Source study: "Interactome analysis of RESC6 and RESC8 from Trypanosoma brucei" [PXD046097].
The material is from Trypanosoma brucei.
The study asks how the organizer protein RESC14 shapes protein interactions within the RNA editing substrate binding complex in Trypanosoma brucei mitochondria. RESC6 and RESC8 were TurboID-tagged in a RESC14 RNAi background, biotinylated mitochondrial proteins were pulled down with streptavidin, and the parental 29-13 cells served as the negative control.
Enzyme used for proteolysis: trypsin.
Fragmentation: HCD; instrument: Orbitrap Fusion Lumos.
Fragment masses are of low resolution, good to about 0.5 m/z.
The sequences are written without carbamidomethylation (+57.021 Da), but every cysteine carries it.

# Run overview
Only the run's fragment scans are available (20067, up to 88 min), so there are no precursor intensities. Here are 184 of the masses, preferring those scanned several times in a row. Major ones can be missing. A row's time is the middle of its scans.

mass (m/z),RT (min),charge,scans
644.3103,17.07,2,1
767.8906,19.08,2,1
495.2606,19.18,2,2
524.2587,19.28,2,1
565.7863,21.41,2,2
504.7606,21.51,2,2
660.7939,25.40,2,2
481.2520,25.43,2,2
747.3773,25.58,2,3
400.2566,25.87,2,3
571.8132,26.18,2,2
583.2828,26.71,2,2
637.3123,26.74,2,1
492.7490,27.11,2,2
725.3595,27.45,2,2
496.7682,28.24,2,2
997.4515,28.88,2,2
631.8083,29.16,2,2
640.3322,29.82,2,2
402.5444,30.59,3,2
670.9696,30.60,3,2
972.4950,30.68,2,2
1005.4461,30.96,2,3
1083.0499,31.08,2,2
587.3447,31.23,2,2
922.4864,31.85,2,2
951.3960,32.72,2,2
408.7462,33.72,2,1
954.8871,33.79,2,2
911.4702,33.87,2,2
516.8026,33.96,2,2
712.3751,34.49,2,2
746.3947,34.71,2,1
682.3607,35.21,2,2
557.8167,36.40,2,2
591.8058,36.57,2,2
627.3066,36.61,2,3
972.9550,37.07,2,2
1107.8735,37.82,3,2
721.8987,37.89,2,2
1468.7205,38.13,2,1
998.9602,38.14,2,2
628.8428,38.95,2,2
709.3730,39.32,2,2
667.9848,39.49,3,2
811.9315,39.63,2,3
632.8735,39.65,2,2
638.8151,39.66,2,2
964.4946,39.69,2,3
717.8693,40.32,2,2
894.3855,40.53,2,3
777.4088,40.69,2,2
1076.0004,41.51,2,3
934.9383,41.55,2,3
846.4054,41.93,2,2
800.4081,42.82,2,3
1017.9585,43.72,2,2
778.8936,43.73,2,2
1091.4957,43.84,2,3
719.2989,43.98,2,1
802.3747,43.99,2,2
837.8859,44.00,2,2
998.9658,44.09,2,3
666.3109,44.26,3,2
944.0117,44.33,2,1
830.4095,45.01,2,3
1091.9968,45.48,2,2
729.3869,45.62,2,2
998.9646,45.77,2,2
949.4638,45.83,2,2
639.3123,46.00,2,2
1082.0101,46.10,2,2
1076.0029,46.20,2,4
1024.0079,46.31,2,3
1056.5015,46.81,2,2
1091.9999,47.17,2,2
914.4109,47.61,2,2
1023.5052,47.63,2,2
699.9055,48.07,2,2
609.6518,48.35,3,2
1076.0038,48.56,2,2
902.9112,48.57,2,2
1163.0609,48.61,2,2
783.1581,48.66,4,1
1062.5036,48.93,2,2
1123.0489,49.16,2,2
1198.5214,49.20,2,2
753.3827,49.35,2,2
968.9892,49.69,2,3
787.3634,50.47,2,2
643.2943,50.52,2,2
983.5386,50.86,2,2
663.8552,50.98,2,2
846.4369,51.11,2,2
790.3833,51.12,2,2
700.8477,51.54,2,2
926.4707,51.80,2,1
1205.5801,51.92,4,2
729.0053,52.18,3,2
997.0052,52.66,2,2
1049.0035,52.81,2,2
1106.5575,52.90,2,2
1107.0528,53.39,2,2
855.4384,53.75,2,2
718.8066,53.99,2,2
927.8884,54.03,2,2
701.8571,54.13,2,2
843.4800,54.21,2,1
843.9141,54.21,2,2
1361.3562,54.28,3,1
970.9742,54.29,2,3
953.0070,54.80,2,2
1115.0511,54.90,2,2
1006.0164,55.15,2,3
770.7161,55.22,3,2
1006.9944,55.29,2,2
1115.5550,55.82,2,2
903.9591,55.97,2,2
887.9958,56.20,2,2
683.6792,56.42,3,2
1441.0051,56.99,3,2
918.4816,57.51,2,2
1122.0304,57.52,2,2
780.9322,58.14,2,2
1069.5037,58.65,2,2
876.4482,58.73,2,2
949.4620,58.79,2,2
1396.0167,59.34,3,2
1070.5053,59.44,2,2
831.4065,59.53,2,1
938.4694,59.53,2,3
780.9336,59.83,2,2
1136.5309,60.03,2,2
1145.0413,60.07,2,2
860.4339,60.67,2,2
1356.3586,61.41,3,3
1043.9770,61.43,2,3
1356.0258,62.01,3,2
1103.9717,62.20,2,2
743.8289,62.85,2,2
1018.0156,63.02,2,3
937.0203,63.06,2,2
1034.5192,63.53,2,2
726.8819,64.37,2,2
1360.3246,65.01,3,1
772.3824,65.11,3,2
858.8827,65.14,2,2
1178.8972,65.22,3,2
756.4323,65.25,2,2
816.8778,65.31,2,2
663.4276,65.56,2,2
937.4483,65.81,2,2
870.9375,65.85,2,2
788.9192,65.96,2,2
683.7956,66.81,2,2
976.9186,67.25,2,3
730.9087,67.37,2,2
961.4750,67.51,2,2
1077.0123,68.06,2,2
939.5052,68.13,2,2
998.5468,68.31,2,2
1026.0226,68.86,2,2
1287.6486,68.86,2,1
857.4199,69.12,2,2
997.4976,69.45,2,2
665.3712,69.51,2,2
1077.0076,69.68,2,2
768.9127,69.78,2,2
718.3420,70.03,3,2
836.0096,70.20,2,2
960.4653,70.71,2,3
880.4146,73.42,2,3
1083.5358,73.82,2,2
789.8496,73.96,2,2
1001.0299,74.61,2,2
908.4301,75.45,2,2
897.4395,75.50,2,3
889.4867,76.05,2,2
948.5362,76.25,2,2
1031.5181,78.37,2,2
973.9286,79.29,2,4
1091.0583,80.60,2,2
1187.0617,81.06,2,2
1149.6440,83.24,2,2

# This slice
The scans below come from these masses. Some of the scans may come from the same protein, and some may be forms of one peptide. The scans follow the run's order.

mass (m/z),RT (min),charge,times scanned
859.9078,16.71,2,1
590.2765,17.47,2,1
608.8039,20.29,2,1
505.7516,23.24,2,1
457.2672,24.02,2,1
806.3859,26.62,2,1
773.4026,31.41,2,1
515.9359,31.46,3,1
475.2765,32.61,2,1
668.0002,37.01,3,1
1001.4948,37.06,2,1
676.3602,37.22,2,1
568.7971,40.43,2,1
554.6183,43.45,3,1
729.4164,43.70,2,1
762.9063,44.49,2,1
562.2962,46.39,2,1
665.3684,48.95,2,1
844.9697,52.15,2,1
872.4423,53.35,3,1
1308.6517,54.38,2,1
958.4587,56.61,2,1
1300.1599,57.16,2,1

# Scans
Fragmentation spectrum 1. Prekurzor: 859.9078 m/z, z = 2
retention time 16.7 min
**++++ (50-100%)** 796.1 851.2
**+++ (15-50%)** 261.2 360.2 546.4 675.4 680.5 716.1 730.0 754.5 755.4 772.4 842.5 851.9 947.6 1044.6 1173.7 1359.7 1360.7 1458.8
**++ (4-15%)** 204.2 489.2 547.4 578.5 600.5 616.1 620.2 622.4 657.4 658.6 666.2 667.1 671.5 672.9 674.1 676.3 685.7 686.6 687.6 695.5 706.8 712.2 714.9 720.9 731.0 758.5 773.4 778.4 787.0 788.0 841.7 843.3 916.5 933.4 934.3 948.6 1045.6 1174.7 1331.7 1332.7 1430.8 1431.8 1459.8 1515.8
Call: GSGGAGGRGDSGKEGEVGGK - confident, 99%
Explained peaks: 204.2 y2, 261.2 y3, 360.2 y4, 546.4 y6, 547.4 y6 iso1, 600.5 b8, 657.4 b9, 658.6 b9 iso1, 667.1 y14++, 675.4 y7, 676.3 y7 iso1, 680.5 b16++, 695.5 y15++, 730.0 b17++, 754.5 b10-H2O, 758.5 b18++, 772.4 b10, 773.4 b10 iso1, 787.0 b19++, 788.0 y18++, 842.5 b11-NH3, 843.3 b11-NH3 iso1, 851.2 parent-H2O++, 916.5 b12, 947.6 y10, 948.6 y10 iso1, 1044.6 b13, 1173.7 b14, 1174.7 b14 iso1, 1331.7 a16, 1359.7 b16, 1360.7 b16 iso1, 1430.8 a17, 1458.8 b17, 1459.8 b17 iso1, 1515.8 b18

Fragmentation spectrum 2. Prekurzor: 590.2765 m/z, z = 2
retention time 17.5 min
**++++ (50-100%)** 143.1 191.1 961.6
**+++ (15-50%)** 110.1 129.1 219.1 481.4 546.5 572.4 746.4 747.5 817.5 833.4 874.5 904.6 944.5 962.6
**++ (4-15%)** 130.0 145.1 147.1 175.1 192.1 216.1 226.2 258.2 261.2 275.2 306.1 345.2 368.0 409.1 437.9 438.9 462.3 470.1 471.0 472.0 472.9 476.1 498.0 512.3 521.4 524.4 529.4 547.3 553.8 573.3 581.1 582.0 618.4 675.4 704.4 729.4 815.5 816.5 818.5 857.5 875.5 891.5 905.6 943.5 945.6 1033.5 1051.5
Call: SMSGAAERENK - confident, 99%
Explained peaks: 129.1 y1-H2O, 147.1 y1, 191.1 a2, 219.1 b2, 261.2 y2, 306.1 b3, 345.2 b4-H2O, 437.9 y8++, 481.4 y9++, 529.4 y4-NH3, 546.5 y4, 675.4 y5, 729.4 y6-NH3, 746.4 y6, 747.5 y6 iso1, 817.5 y7, 818.5 y7 iso1, 857.5 y8-NH3, 874.5 y8, 875.5 y8 iso1, 891.5 a9, 943.5 y9-H2O, 944.5 y9-NH3, 945.6 y9-NH3 iso1, 961.6 y9, 962.6 y9 iso1, 1033.5 b10

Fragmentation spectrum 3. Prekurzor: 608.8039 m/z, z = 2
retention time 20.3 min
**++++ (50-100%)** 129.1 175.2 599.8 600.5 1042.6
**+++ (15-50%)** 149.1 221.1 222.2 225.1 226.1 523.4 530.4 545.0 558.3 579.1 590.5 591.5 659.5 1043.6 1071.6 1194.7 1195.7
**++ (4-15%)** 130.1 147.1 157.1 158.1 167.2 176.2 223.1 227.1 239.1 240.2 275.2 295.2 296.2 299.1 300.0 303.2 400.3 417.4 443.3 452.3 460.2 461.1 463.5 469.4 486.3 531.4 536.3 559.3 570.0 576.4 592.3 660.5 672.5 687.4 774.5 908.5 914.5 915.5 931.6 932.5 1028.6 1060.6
Call: QRDEEVERR - possible, 55% / anything else - possible, 45%
Explained peaks: 157.1 y1-H2O, 158.1 y1-NH3, 175.2 y1, 400.3 b3, 443.3 y3-NH3, 460.2 y3, 545.0 y8++, 599.8 parent-H2O++, 914.5 y7-H2O, 932.5 y7, 1042.6 b8, 1043.6 b8 iso1, 1071.6 y8-NH3

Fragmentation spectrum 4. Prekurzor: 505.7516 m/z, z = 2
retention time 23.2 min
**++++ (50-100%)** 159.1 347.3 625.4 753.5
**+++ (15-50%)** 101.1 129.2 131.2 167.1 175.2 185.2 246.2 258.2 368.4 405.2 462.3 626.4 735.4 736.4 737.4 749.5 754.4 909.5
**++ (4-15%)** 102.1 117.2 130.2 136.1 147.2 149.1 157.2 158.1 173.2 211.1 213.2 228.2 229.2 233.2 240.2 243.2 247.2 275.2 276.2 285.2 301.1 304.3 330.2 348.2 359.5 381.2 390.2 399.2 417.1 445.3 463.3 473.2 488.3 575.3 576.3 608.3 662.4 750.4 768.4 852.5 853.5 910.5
Call: TGVQYDTAR - confident, 99%
Explained peaks: 131.2 a2, 136.1 immonium Y, 157.2 y1-H2O, 159.1 b2, 175.2 y1, 228.2 y2-H2O, 240.2 b3-H2O, 246.2 y2, 258.2 b3, 304.3 y5-H2O++, 330.2 y3-NH3, 347.3 y3, 445.3 y4-NH3, 462.3 y4, 463.3 y4 iso1, 608.3 y5-NH3, 625.4 y5, 626.4 y5 iso1, 735.4 y6-H2O, 736.4 y6-NH3, 737.4 y6-NH3 iso1, 753.5 y6, 754.4 y6 iso1, 852.5 y7, 853.5 y7 iso1, 909.5 y8, 910.5 y8 iso1

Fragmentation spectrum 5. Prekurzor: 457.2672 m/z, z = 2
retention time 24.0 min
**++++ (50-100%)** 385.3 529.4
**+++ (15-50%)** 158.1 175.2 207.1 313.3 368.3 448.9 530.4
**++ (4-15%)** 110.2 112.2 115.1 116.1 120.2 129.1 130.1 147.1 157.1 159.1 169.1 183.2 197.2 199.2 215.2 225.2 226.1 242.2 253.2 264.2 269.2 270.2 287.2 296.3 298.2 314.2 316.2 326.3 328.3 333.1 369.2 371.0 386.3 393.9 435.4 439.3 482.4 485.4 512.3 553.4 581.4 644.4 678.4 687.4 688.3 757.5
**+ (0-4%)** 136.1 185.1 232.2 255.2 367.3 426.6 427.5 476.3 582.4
Call: RLDPVTGR - confident, 99%
Explained peaks: 129.1 a1, 157.1 y1-H2O, 158.1 y1-NH3, 175.2 y1, 215.2 y2-NH3, 232.2 y2, 242.2 a2, 253.2 b2-NH3, 270.2 b2, 316.2 y3-NH3, 367.3 b3-H2O, 368.3 b3-NH3, 369.2 b3-NH3 iso1, 385.3 b3, 386.3 b3 iso1, 482.4 b4, 512.3 y5-NH3, 529.4 y5, 530.4 y5 iso1, 553.4 a5, 581.4 b5, 582.4 b5 iso1, 644.4 y6, 757.5 y7

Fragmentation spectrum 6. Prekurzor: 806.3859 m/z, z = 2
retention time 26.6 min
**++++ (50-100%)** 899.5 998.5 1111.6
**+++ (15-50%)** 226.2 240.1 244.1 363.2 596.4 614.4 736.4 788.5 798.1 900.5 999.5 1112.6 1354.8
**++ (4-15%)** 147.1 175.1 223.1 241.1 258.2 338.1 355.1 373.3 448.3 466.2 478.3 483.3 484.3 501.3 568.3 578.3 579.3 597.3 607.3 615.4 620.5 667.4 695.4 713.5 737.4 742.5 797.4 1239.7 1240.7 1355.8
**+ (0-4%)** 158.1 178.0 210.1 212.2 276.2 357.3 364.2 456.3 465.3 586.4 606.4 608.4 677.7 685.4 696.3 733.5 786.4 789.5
Call: EQDKIVYEEDSTR - confident, 99%
Explained peaks: 158.1 y1-NH3, 175.1 y1, 240.1 b2-H2O, 258.2 b2, 276.2 y2, 355.1 b3-H2O, 357.3 b6++, 363.2 y3, 364.2 y3 iso1, 373.3 b3, 478.3 y4, 483.3 b4-H2O, 501.3 b4, 586.4 a5, 596.4 b5-H2O, 607.3 y5, 608.4 y5 iso1, 614.4 b5, 615.4 b5 iso1, 620.5 y10++, 685.4 a6, 695.4 b6-H2O, 713.5 b6, 736.4 y6, 737.4 y6 iso1, 797.4 parent-H2O++, 899.5 y7, 900.5 y7 iso1, 998.5 y8, 999.5 y8 iso1, 1111.6 y9, 1112.6 y9 iso1, 1239.7 y10, 1240.7 y10 iso1, 1354.8 y11, 1355.8 y11 iso1

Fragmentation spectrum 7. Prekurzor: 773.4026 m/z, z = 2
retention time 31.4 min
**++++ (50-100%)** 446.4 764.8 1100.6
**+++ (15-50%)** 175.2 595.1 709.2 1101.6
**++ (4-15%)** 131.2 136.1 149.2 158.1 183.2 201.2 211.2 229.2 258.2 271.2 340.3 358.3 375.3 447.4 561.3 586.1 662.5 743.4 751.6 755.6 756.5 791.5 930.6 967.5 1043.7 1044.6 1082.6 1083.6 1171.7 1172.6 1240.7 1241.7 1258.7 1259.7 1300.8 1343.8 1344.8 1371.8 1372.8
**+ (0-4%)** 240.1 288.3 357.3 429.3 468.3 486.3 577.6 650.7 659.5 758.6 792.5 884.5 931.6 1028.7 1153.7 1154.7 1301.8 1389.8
Call: EVEQLRETDASLR - confident, 99%
Explained peaks: 158.1 y1-NH3, 175.2 y1, 201.2 a2, 211.2 b2-H2O, 229.2 b2, 271.2 y2-NH3, 288.3 y2, 340.3 b3-H2O, 357.3 y3-H2O, 375.3 y3, 429.3 y4-NH3, 446.4 y4, 447.4 y4 iso1, 468.3 b4-H2O, 486.3 b4, 561.3 y5, 595.1 y10++, 659.5 y11++, 662.5 y6, 709.2 y12++, 755.6 b6, 756.5 b6 iso1, 764.8 parent-H2O++, 791.5 y7, 792.5 y7 iso1, 884.5 b7, 930.6 y8-NH3, 931.6 y8-NH3 iso1, 967.5 b8-H2O, 1043.7 y9-NH3, 1044.6 y9-NH3 iso1, 1082.6 b9-H2O, 1100.6 b9, 1101.6 b9 iso1, 1153.7 b10-H2O, 1154.7 b10-NH3, 1171.7 b10, 1172.6 b10 iso1, 1240.7 b11-H2O, 1258.7 b11, 1259.7 b11 iso1, 1300.8 y11-NH3, 1301.8 y11-NH3 iso1, 1343.8 a12, 1371.8 b12, 1372.8 b12 iso1

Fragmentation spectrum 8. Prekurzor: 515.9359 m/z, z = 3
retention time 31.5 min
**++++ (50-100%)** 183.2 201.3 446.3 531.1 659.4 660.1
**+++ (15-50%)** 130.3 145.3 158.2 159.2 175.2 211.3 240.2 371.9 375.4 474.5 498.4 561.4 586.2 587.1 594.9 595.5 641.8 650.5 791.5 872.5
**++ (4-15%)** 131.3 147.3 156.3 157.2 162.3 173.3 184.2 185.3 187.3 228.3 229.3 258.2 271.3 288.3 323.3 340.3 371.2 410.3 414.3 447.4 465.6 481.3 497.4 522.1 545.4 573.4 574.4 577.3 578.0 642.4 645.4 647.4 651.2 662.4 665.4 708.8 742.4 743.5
The same neutral mass as scan 7, at another charge and at about the same time. The peaks in common include scan 7's y2, y3, y4, y5, y6, y7, y10++ and y11++.
Call: EVEQLRETDASLR - confident, 99%
Explained peaks: 175.2 y1, 201.3 a2, 271.3 y2-NH3, 288.3 y2, 340.3 b3-H2O, 375.4 y3, 446.3 y4, 447.4 y4 iso1, 474.5 y8++, 531.1 y9++, 561.4 y5, 586.2 b10++, 594.9 y10++, 645.4 y6-NH3, 659.4 y11++, 662.4 y6, 791.5 y7

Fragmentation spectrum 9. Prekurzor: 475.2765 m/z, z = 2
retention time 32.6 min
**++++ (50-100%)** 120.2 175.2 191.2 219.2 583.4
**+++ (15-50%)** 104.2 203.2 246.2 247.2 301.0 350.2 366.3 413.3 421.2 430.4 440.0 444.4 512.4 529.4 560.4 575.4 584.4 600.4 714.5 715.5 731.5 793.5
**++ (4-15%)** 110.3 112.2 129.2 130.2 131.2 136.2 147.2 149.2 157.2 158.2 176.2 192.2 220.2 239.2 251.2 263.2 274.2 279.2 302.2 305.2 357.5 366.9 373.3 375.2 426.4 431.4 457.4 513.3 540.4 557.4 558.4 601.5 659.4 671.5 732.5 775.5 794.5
Call: AFMAVVRR - confident, 99%
Explained peaks: 104.2 immonium M, 120.2 immonium F, 157.2 y1-H2O, 158.2 y1-NH3, 175.2 y1, 191.2 a2, 219.2 b2, 301.0 y5++, 350.2 b3, 366.3 y6++, 413.3 y3-NH3, 421.2 b4, 430.4 y3, 440.0 y7++, 512.4 y4-NH3, 513.3 y4-NH3 iso1, 529.4 y4, 583.4 y5-NH3, 584.4 y5-NH3 iso1, 600.4 y5, 601.5 y5 iso1, 714.5 y6-NH3, 715.5 y6-NH3 iso1, 731.5 y6, 732.5 y6 iso1, 775.5 b7

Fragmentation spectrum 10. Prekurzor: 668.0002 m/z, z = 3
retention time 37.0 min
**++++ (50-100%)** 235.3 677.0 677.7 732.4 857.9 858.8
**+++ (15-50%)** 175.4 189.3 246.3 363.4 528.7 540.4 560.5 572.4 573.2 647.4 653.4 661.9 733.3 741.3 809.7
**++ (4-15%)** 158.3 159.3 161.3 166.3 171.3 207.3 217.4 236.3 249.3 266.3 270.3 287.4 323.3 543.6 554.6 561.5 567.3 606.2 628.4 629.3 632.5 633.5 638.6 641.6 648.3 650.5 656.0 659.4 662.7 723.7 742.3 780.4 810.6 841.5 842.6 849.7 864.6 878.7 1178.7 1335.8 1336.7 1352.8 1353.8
Call: TSVPHQPFYAGEDELRR - confident, 99%
Explained peaks: 158.3 y1-NH3, 161.3 a2, 166.3 y2++, 171.3 b2-H2O, 175.4 y1, 189.3 b2, 270.3 b3-H2O, 287.4 y4++, 540.4 y13+++, 628.4 y10++, 632.5 b6-H2O, 633.5 b6-NH3, 650.5 b6, 677.0 y11++, 741.3 y12++, 809.7 y13++, 857.9 y14++, 1335.8 y11-NH3, 1336.7 y11-NH3 iso1, 1352.8 y11, 1353.8 y11 iso1

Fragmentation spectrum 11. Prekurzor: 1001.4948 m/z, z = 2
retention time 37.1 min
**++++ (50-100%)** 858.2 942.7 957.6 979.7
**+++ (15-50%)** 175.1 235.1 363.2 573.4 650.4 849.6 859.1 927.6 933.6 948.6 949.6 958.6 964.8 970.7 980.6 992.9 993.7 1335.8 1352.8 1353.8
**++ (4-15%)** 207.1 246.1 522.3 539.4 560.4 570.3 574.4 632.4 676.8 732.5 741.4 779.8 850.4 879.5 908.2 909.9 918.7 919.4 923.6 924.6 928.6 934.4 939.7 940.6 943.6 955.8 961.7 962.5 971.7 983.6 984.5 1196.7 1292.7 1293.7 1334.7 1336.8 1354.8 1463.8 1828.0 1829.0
The same neutral mass as scan 10, at another charge and at about the same time. The peaks in common include that scan's b6, y1, y11, y11++ and y14++.
Call: TSVPHQPFYAGEDELRR - probable, 90%
Explained peaks: 175.1 y1, 522.3 b5, 573.4 y4, 574.4 y4 iso1, 632.4 b6-H2O, 650.4 b6, 676.8 y11++, 858.2 y14++, 927.6 y8-H2O, 992.9 parent-H2O++, 1334.7 y11-H2O, 1335.8 y11-NH3, 1336.8 y11-NH3 iso1, 1352.8 y11, 1353.8 y11 iso1, 1463.8 y12-NH3, 1828.0 b16, 1829.0 b16 iso1

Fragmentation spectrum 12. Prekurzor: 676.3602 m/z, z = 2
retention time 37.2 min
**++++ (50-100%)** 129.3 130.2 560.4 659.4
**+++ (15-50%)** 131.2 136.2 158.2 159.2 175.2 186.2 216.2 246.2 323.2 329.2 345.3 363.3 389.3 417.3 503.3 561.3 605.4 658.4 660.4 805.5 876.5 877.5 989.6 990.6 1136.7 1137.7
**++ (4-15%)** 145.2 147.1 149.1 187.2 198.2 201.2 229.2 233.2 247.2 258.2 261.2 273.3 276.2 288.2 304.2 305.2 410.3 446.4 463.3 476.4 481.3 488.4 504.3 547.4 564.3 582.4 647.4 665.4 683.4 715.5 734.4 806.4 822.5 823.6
Call: SKFLAAETDLEK - confident, 99%
Explained peaks: 129.3 y1-H2O, 147.1 y1, 198.2 b2-H2O, 216.2 b2, 258.2 y2-H2O, 276.2 y2, 345.3 b3-H2O, 363.3 b3, 389.3 y3, 476.4 b4, 504.3 y4, 547.4 b5, 605.4 y5, 734.4 y6, 805.5 y7, 806.4 y7 iso1, 876.5 y8, 877.5 y8 iso1, 989.6 y9, 990.6 y9 iso1, 1136.7 y10, 1137.7 y10 iso1

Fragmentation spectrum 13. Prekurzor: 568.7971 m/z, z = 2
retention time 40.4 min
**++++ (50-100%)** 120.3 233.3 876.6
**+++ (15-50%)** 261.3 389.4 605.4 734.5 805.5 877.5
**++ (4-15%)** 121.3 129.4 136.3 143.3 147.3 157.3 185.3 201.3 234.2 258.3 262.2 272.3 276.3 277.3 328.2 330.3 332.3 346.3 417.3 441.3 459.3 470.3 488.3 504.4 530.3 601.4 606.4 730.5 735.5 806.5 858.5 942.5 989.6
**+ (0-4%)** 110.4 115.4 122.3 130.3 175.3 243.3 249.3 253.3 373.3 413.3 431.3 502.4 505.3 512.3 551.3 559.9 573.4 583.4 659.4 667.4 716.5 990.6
Against scan 12, this peptide measures about 215.13 Da lighter. Shared peaks include scan 12's y2, y3, y4, y5, y6, y7, y8 and y9. Shifted by that mass: that scan's b4 to 261.3 (b2 here), b5 to 332.3 (b3 here).
Call: FLAAETDLEK - confident, 99%
Explained peaks: 147.3 y1, 233.3 a2, 243.3 b2-H2O, 258.3 y2-H2O, 261.3 b2, 276.3 y2, 332.3 b3, 389.4 y3, 504.4 y4, 505.3 y4 iso1, 559.9 parent-H2O++, 605.4 y5, 606.4 y5 iso1, 716.5 y6-H2O, 730.5 b7-H2O, 734.5 y6, 735.5 y6 iso1, 805.5 y7, 806.5 y7 iso1, 858.5 y8-H2O, 876.6 y8, 877.5 y8 iso1, 989.6 y9, 990.6 b9

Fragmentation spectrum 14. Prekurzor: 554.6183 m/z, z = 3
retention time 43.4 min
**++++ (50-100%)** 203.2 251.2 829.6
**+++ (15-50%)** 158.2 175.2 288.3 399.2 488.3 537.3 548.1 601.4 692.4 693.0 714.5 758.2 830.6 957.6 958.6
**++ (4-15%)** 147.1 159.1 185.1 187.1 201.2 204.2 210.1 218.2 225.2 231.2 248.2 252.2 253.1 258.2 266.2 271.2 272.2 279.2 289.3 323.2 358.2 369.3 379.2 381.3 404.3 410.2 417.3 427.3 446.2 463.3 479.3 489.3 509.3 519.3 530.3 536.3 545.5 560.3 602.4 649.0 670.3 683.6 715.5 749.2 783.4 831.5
Call: FMSSDHKDLIAELR - confident, 99%
Explained peaks: 158.2 y1-NH3, 175.2 y1, 251.2 a2, 271.2 y2-NH3, 279.2 b2, 288.3 y2, 399.2 y3-H2O, 479.3 y8++, 488.3 y4, 489.3 y4 iso1, 548.1 y9++, 601.4 y5, 602.4 y5 iso1, 649.0 y11++, 683.6 y12-H2O++, 692.4 y12++, 714.5 y6, 715.5 y6 iso1, 749.2 y13-H2O++, 758.2 y13++, 829.6 y7, 830.6 y7 iso1, 957.6 y8, 958.6 y8 iso1

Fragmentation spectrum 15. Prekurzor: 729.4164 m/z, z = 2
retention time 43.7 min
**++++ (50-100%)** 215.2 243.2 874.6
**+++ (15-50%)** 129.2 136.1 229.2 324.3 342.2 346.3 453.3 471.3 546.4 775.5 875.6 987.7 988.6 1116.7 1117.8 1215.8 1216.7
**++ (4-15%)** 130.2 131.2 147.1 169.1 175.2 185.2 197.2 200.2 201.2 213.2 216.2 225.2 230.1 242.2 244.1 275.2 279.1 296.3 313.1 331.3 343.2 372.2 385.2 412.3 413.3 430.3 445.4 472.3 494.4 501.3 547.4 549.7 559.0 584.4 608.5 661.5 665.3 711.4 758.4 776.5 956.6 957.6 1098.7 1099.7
Call: EIVELVNDTVAKK - confident, 99%
Explained peaks: 129.2 y1-H2O, 147.1 y1, 215.2 a2, 225.2 b2-H2O, 243.2 b2, 275.2 y2, 324.3 b3-H2O, 331.3 y6++, 342.2 b3, 346.3 y3, 445.4 y4, 453.3 b4-H2O, 471.3 b4, 472.3 b4 iso1, 494.4 y9++, 546.4 y5, 547.4 y5 iso1, 559.0 y10++, 584.4 b5, 608.5 y11++, 661.5 y6, 758.4 y7-NH3, 775.5 y7, 776.5 y7 iso1, 874.6 y8, 875.6 y8 iso1, 987.7 y9, 988.6 y9 iso1, 1098.7 y10-H2O, 1116.7 y10, 1117.8 y10 iso1, 1215.8 y11, 1216.7 y11 iso1

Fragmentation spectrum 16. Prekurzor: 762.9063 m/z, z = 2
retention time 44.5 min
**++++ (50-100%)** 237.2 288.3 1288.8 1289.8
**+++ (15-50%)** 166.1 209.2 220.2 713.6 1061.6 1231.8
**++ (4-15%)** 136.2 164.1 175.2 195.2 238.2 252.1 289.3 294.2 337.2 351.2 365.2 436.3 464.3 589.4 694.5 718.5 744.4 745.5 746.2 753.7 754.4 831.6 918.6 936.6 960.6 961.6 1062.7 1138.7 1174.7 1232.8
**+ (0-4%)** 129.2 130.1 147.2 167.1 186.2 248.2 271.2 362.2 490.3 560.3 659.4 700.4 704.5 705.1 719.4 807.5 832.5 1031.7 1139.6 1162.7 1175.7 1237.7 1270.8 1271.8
Call: VHGGITELEVSDIR - confident, 99%
Explained peaks: 175.2 y1, 209.2 a2, 220.2 b2-NH3, 237.2 b2, 271.2 y2-NH3, 288.3 y2, 294.2 b3, 351.2 b4, 436.3 a5, 464.3 b5, 490.3 y4, 589.4 y5, 694.5 b7, 700.4 y6-H2O, 713.6 y13++, 718.5 y6, 719.4 y6 iso1, 807.5 b8, 831.6 y7, 832.5 y7 iso1, 918.6 b9-H2O, 936.6 b9, 960.6 y8, 961.6 y8 iso1, 1061.6 y9, 1062.7 y9 iso1, 1174.7 y10, 1175.7 y10 iso1, 1231.8 y11, 1232.8 y11 iso1, 1237.7 b12, 1270.8 y12-H2O, 1288.8 y12, 1289.8 y12 iso1

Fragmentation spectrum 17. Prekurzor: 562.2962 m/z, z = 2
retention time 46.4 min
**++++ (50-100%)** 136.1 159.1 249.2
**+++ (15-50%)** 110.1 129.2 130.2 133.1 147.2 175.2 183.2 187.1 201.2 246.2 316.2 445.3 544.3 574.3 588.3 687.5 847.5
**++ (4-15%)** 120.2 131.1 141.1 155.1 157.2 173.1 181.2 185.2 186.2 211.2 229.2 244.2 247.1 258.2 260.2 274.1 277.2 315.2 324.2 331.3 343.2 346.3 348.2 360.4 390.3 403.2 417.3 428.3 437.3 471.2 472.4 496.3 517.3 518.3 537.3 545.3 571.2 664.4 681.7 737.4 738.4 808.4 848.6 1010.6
Call: LYCLENAIK - confident, 99%
Explained peaks: 129.2 y1-H2O, 130.2 y1-NH3, 136.1 immonium Y, 147.2 y1, 249.2 a2, 260.2 y2, 277.2 b2, 331.3 y3, 428.3 y4-NH3, 437.3 b3, 445.3 y4, 574.3 y5, 687.5 y6, 847.5 y7, 848.6 y7 iso1, 1010.6 y8

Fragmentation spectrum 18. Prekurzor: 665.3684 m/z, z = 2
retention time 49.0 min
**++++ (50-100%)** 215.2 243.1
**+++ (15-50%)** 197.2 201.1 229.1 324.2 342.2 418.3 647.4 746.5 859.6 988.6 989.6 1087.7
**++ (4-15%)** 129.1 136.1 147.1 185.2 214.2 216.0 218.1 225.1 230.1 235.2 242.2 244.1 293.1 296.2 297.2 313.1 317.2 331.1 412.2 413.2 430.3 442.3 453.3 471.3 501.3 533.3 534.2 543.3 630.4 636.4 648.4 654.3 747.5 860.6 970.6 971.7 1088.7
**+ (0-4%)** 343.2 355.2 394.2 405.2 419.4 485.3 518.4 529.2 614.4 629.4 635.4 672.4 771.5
Relative to scan 15, the neutral mass is about 128.10 Da lighter. Recurring here: scan 15's b2, b3, b4 and y1. Shifted by that mass: that scan's y3 to 218.1 (y2 here), y4 to 317.2 (y3 here), y5 to 418.3 (y4 here), y6 to 533.3 (y5 here), y7 to 647.4 (y6 here).
Call: EIVELVNDTVAK - confident, 99%
Explained peaks: 129.1 y1-H2O, 147.1 y1, 201.1 y2-NH3, 215.2 a2, 218.1 y2, 225.1 b2-H2O, 243.1 b2, 317.2 y3, 324.2 b3-H2O, 342.2 b3, 418.3 y4, 419.4 y4 iso1, 430.3 y8++, 453.3 b4-H2O, 471.3 b4, 533.3 y5, 629.4 y6-H2O, 630.4 y6-NH3, 647.4 y6, 648.4 y6 iso1, 746.5 y7, 747.5 y7 iso1, 859.6 y8, 860.6 y8 iso1, 970.6 y9-H2O, 971.7 y9-H2O iso1, 988.6 y9, 989.6 y9 iso1, 1087.7 y10, 1088.7 y10 iso1

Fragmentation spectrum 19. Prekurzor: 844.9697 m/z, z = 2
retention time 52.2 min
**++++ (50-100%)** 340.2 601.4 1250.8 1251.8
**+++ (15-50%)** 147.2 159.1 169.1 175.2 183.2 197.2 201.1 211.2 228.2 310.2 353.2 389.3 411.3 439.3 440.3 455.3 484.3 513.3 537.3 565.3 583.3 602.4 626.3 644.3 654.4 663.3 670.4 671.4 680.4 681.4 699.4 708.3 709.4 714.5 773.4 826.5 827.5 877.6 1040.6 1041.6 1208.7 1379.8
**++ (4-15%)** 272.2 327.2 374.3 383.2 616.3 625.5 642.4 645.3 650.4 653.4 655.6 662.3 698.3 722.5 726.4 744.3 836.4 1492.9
Call: VPLEPIYYLPDGGKK - confident, 99%
Explained peaks: 147.2 y1, 169.1 a2, 197.2 b2, 310.2 b3, 389.3 y4, 411.3 a4, 439.3 b4, 440.3 b4 iso1, 601.4 y6, 602.4 y6 iso1, 714.5 y7, 877.6 y8, 1040.6 y9, 1041.6 y9 iso1, 1250.8 y11, 1251.8 y11 iso1, 1379.8 y12, 1492.9 y13

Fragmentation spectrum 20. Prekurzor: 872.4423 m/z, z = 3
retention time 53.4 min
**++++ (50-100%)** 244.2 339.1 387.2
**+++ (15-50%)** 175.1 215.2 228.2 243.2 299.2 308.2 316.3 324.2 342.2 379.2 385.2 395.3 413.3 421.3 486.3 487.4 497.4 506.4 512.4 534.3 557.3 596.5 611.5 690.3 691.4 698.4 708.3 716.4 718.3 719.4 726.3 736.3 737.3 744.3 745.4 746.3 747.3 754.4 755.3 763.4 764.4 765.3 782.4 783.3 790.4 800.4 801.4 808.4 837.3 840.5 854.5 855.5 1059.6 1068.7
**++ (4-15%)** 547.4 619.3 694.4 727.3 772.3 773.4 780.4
Call: ELVAVVQSTLNGNGSSGSDGM(+15.99)VGPVPK - probable, 90%
Explained peaks: 215.2 a2, 243.2 b2, 244.2 y2, 324.2 b3-H2O, 342.2 b3, 385.2 a4, 395.3 b4-H2O, 413.3 b4, 497.4 y5, 512.4 b5, 596.5 y6, 611.5 b6, 800.4 y8, 1059.6 y11

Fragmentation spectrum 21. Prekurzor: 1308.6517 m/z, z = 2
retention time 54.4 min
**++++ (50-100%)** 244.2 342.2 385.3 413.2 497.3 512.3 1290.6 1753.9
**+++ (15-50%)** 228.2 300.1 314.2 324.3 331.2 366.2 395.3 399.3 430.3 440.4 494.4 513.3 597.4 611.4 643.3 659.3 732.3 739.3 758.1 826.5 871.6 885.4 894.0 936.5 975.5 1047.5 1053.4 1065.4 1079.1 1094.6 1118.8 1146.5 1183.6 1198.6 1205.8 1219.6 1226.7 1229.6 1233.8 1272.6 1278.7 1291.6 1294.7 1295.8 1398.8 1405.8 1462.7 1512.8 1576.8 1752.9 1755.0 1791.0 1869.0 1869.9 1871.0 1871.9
Relative to scan 20, the neutral mass is about 0.98 Da heavier. Shared peaks include that scan's b3, b4, b5, b6, y2 and y5.
Call: ELVAVVQSTLNGN(+0.98)GSSGSDGM(+15.99)VGPVPK - probable, 90% / ELVAVVQSTLN(+0.98)GNGSSGSDGM(+15.99)VGPVPK - unlikely, 5%
The site of the modification is ambiguous.
Explained peaks, assuming the first: 244.2 y2, 314.2 a3, 324.3 b3-H2O, 342.2 b3, 385.3 a4, 395.3 b4-H2O, 413.2 b4, 440.4 y4, 494.4 b5-H2O, 497.3 y5, 512.3 b5, 611.4 b6, 732.3 y16++, 739.3 b7, 826.5 b8, 1146.5 y12, 1183.6 a12, 1272.6 y14-H2O, 1290.6 y14, 1291.6 y14 iso1, 1405.8 y15, 1462.7 y16, 1576.8 y17

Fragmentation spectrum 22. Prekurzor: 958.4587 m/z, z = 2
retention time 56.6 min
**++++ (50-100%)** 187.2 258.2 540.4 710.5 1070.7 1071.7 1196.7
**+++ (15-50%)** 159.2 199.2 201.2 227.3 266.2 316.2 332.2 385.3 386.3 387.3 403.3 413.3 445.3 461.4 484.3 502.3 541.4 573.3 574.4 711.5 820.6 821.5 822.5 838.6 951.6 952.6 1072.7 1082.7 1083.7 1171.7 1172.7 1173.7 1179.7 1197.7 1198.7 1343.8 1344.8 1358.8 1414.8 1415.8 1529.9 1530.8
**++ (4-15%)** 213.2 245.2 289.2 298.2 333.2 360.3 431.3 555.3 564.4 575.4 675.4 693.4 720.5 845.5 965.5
Call: DAAEDAFNMLQGIHQQK - confident, 99%
Explained peaks: 159.2 a2, 187.2 b2, 258.2 b3, 385.3 y3-H2O, 386.3 y3-NH3, 387.3 b4, 403.3 y3, 484.3 b5-H2O, 502.3 b5, 540.4 y4, 541.4 y4 iso1, 555.3 b6-H2O, 573.3 b6, 693.4 y6-NH3, 710.5 y6, 711.5 y6 iso1, 720.5 b7, 820.6 y7-H2O, 821.5 b15++ or y7-NH3, 838.6 y7, 951.6 y8, 952.6 y8 iso1, 965.5 b9, 1082.7 y9, 1083.7 y9 iso1, 1179.7 y10-NH3, 1196.7 y10, 1197.7 y10 iso1, 1343.8 y11, 1344.8 y11 iso1, 1414.8 y12, 1415.8 y12 iso1, 1529.9 y13, 1530.8 y13 iso1

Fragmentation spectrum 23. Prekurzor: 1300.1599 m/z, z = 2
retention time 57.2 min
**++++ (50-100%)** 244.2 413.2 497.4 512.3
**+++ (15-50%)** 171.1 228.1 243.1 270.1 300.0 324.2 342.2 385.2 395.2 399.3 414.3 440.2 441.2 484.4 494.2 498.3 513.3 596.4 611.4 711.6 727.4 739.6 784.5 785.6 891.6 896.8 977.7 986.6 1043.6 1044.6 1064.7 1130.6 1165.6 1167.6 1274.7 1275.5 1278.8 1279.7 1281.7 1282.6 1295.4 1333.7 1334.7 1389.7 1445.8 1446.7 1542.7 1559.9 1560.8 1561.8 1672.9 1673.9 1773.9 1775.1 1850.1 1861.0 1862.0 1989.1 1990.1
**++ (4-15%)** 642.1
Against scan 20, this peptide measures about 16.00 Da lighter. Recurring here: scan 20's b2, b3, b4, b5, b6, y2, y5 and y6. Moved by the same mass: scan 20's y8 to 784.5, y11 to 1043.6.
Call: ELVAVVQSTLNGNGSSGSDGMVGPVPK - confident, 99%
Explained peaks: 243.1 b2, 244.2 y2, 324.2 b3-H2O, 342.2 b3, 385.2 a4, 395.2 b4-H2O, 413.2 b4, 414.3 b4 iso1, 440.2 y4, 484.4 a5, 494.2 b5-H2O, 497.4 y5, 498.3 y5 iso1, 512.3 b5, 513.3 b5 iso1, 596.4 y6, 611.4 b6, 711.6 a7, 727.4 y7, 739.6 b7, 784.5 y8, 785.6 y8 iso1, 986.6 y10, 1043.6 y11, 1130.6 y12, 1274.7 y14, 1275.5 y14 iso1, 1445.8 y16, 1446.7 y16 iso1, 1542.7 y17-NH3, 1559.9 y17, 1560.8 y17 iso1, 1672.9 y18, 1673.9 y18 iso1, 1773.9 y19, 1775.1 y19 iso1, 1861.0 y20, 1862.0 y20 iso1, 1989.1 y21, 1990.1 y21 iso1

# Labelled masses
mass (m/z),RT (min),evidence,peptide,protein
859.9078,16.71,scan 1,GSGGAGGRGDSGKEGEVGGK,Prokaryotic-type class I peptide chain release factors domain-containing protein (Q38CG3)
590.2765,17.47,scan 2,SMSGAAERENK,Prokaryotic-type class I peptide chain release factors domain-containing protein (Q38CG3)
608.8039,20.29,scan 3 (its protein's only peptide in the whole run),QRDEEVERR (uncertain),"Transmembrane protein (Q584D2), if the peptide is right (rests on one peptide)"
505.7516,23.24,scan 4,TGVQYDTAR,Prokaryotic-type class I peptide chain release factors domain-containing protein (Q38CG3)
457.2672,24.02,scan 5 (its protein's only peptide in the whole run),RLDPVTGR,"Adenylate kinase, putative (Q38B28) (rests on one peptide)"
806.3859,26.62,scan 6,EQDKIVYEEDSTR,Tb04.1D20.520
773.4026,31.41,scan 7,EVEQLRETDASLR,Prokaryotic-type class I peptide chain release factors domain-containing protein (Q38CG3)
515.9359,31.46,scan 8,EVEQLRETDASLR,Prokaryotic-type class I peptide chain release factors domain-containing protein (Q38CG3)
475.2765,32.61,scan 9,AFMAVVRR,Prokaryotic-type class I peptide chain release factors domain-containing protein (Q38CG3)
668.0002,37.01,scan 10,TSVPHQPFYAGEDELRR,Tb03.25B21.124
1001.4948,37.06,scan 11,TSVPHQPFYAGEDELRR,Tb03.25B21.124
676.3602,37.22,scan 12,SKFLAAETDLEK,Prokaryotic-type class I peptide chain release factors domain-containing protein (Q38CG3)
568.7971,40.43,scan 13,FLAAETDLEK,Prokaryotic-type class I peptide chain release factors domain-containing protein (Q38CG3)
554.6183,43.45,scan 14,FMSSDHKDLIAELR,Tb03.25B21.124
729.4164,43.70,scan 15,EIVELVNDTVAKK,Prokaryotic-type class I peptide chain release factors domain-containing protein (Q38CG3)
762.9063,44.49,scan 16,VHGGITELEVSDIR,Tb03.25B21.124
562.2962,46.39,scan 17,LYCLENAIK,Succinyl-CoA:3-ketoacid-coenzyme A transferase (Q386P1)
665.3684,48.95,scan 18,EIVELVNDTVAK,Prokaryotic-type class I peptide chain release factors domain-containing protein (Q38CG3)
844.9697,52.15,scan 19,VPLEPIYYLPDGGKK,Tb04.1D20.520
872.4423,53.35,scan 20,ELVAVVQSTLNGNGSSGSDGM(+15.99)VGPVPK,Prokaryotic-type class I peptide chain release factors domain-containing protein (Q38CG3)
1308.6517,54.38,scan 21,ELVAVVQSTLNGN(+0.98)GSSGSDGM(+15.99)VGPVPK (site uncertain),Prokaryotic-type class I peptide chain release factors domain-containing protein (Q38CG3)
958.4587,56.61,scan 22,DAAEDAFNMLQGIHQQK,Prokaryotic-type class I peptide chain release factors domain-containing protein (Q38CG3)
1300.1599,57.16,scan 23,ELVAVVQSTLNGNGSSGSDGMVGPVPK,Prokaryotic-type class I peptide chain release factors domain-containing protein (Q38CG3)

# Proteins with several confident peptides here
- Scans 1, 2, 4, 7, 8, 9, 12, 13, 15, 18, 20, 21, 22 and 23: 11 peptides of Prokaryotic-type class I peptide chain release factors domain-containing protein (Tb10.70.7440, Q38CG3). These scans cover residues 32-51, 142-152, 209-220, 224-236, 345-361, 379-386, 486-494 and 567-606 of its 632 residues.
- Scans 6 and 19: 2 peptides of Uncharacterized protein (Tb04.1D20.520, Q57Y08). These scans cover residues 125-137 and 229-243 of its 259 residues.
- Scans 10, 11, 14 and 16: 3 peptides of Uncharacterized protein (Tb03.25B21.124, Q57XJ6). These scans cover residues 121-134 and 323-353 of its 483 residues.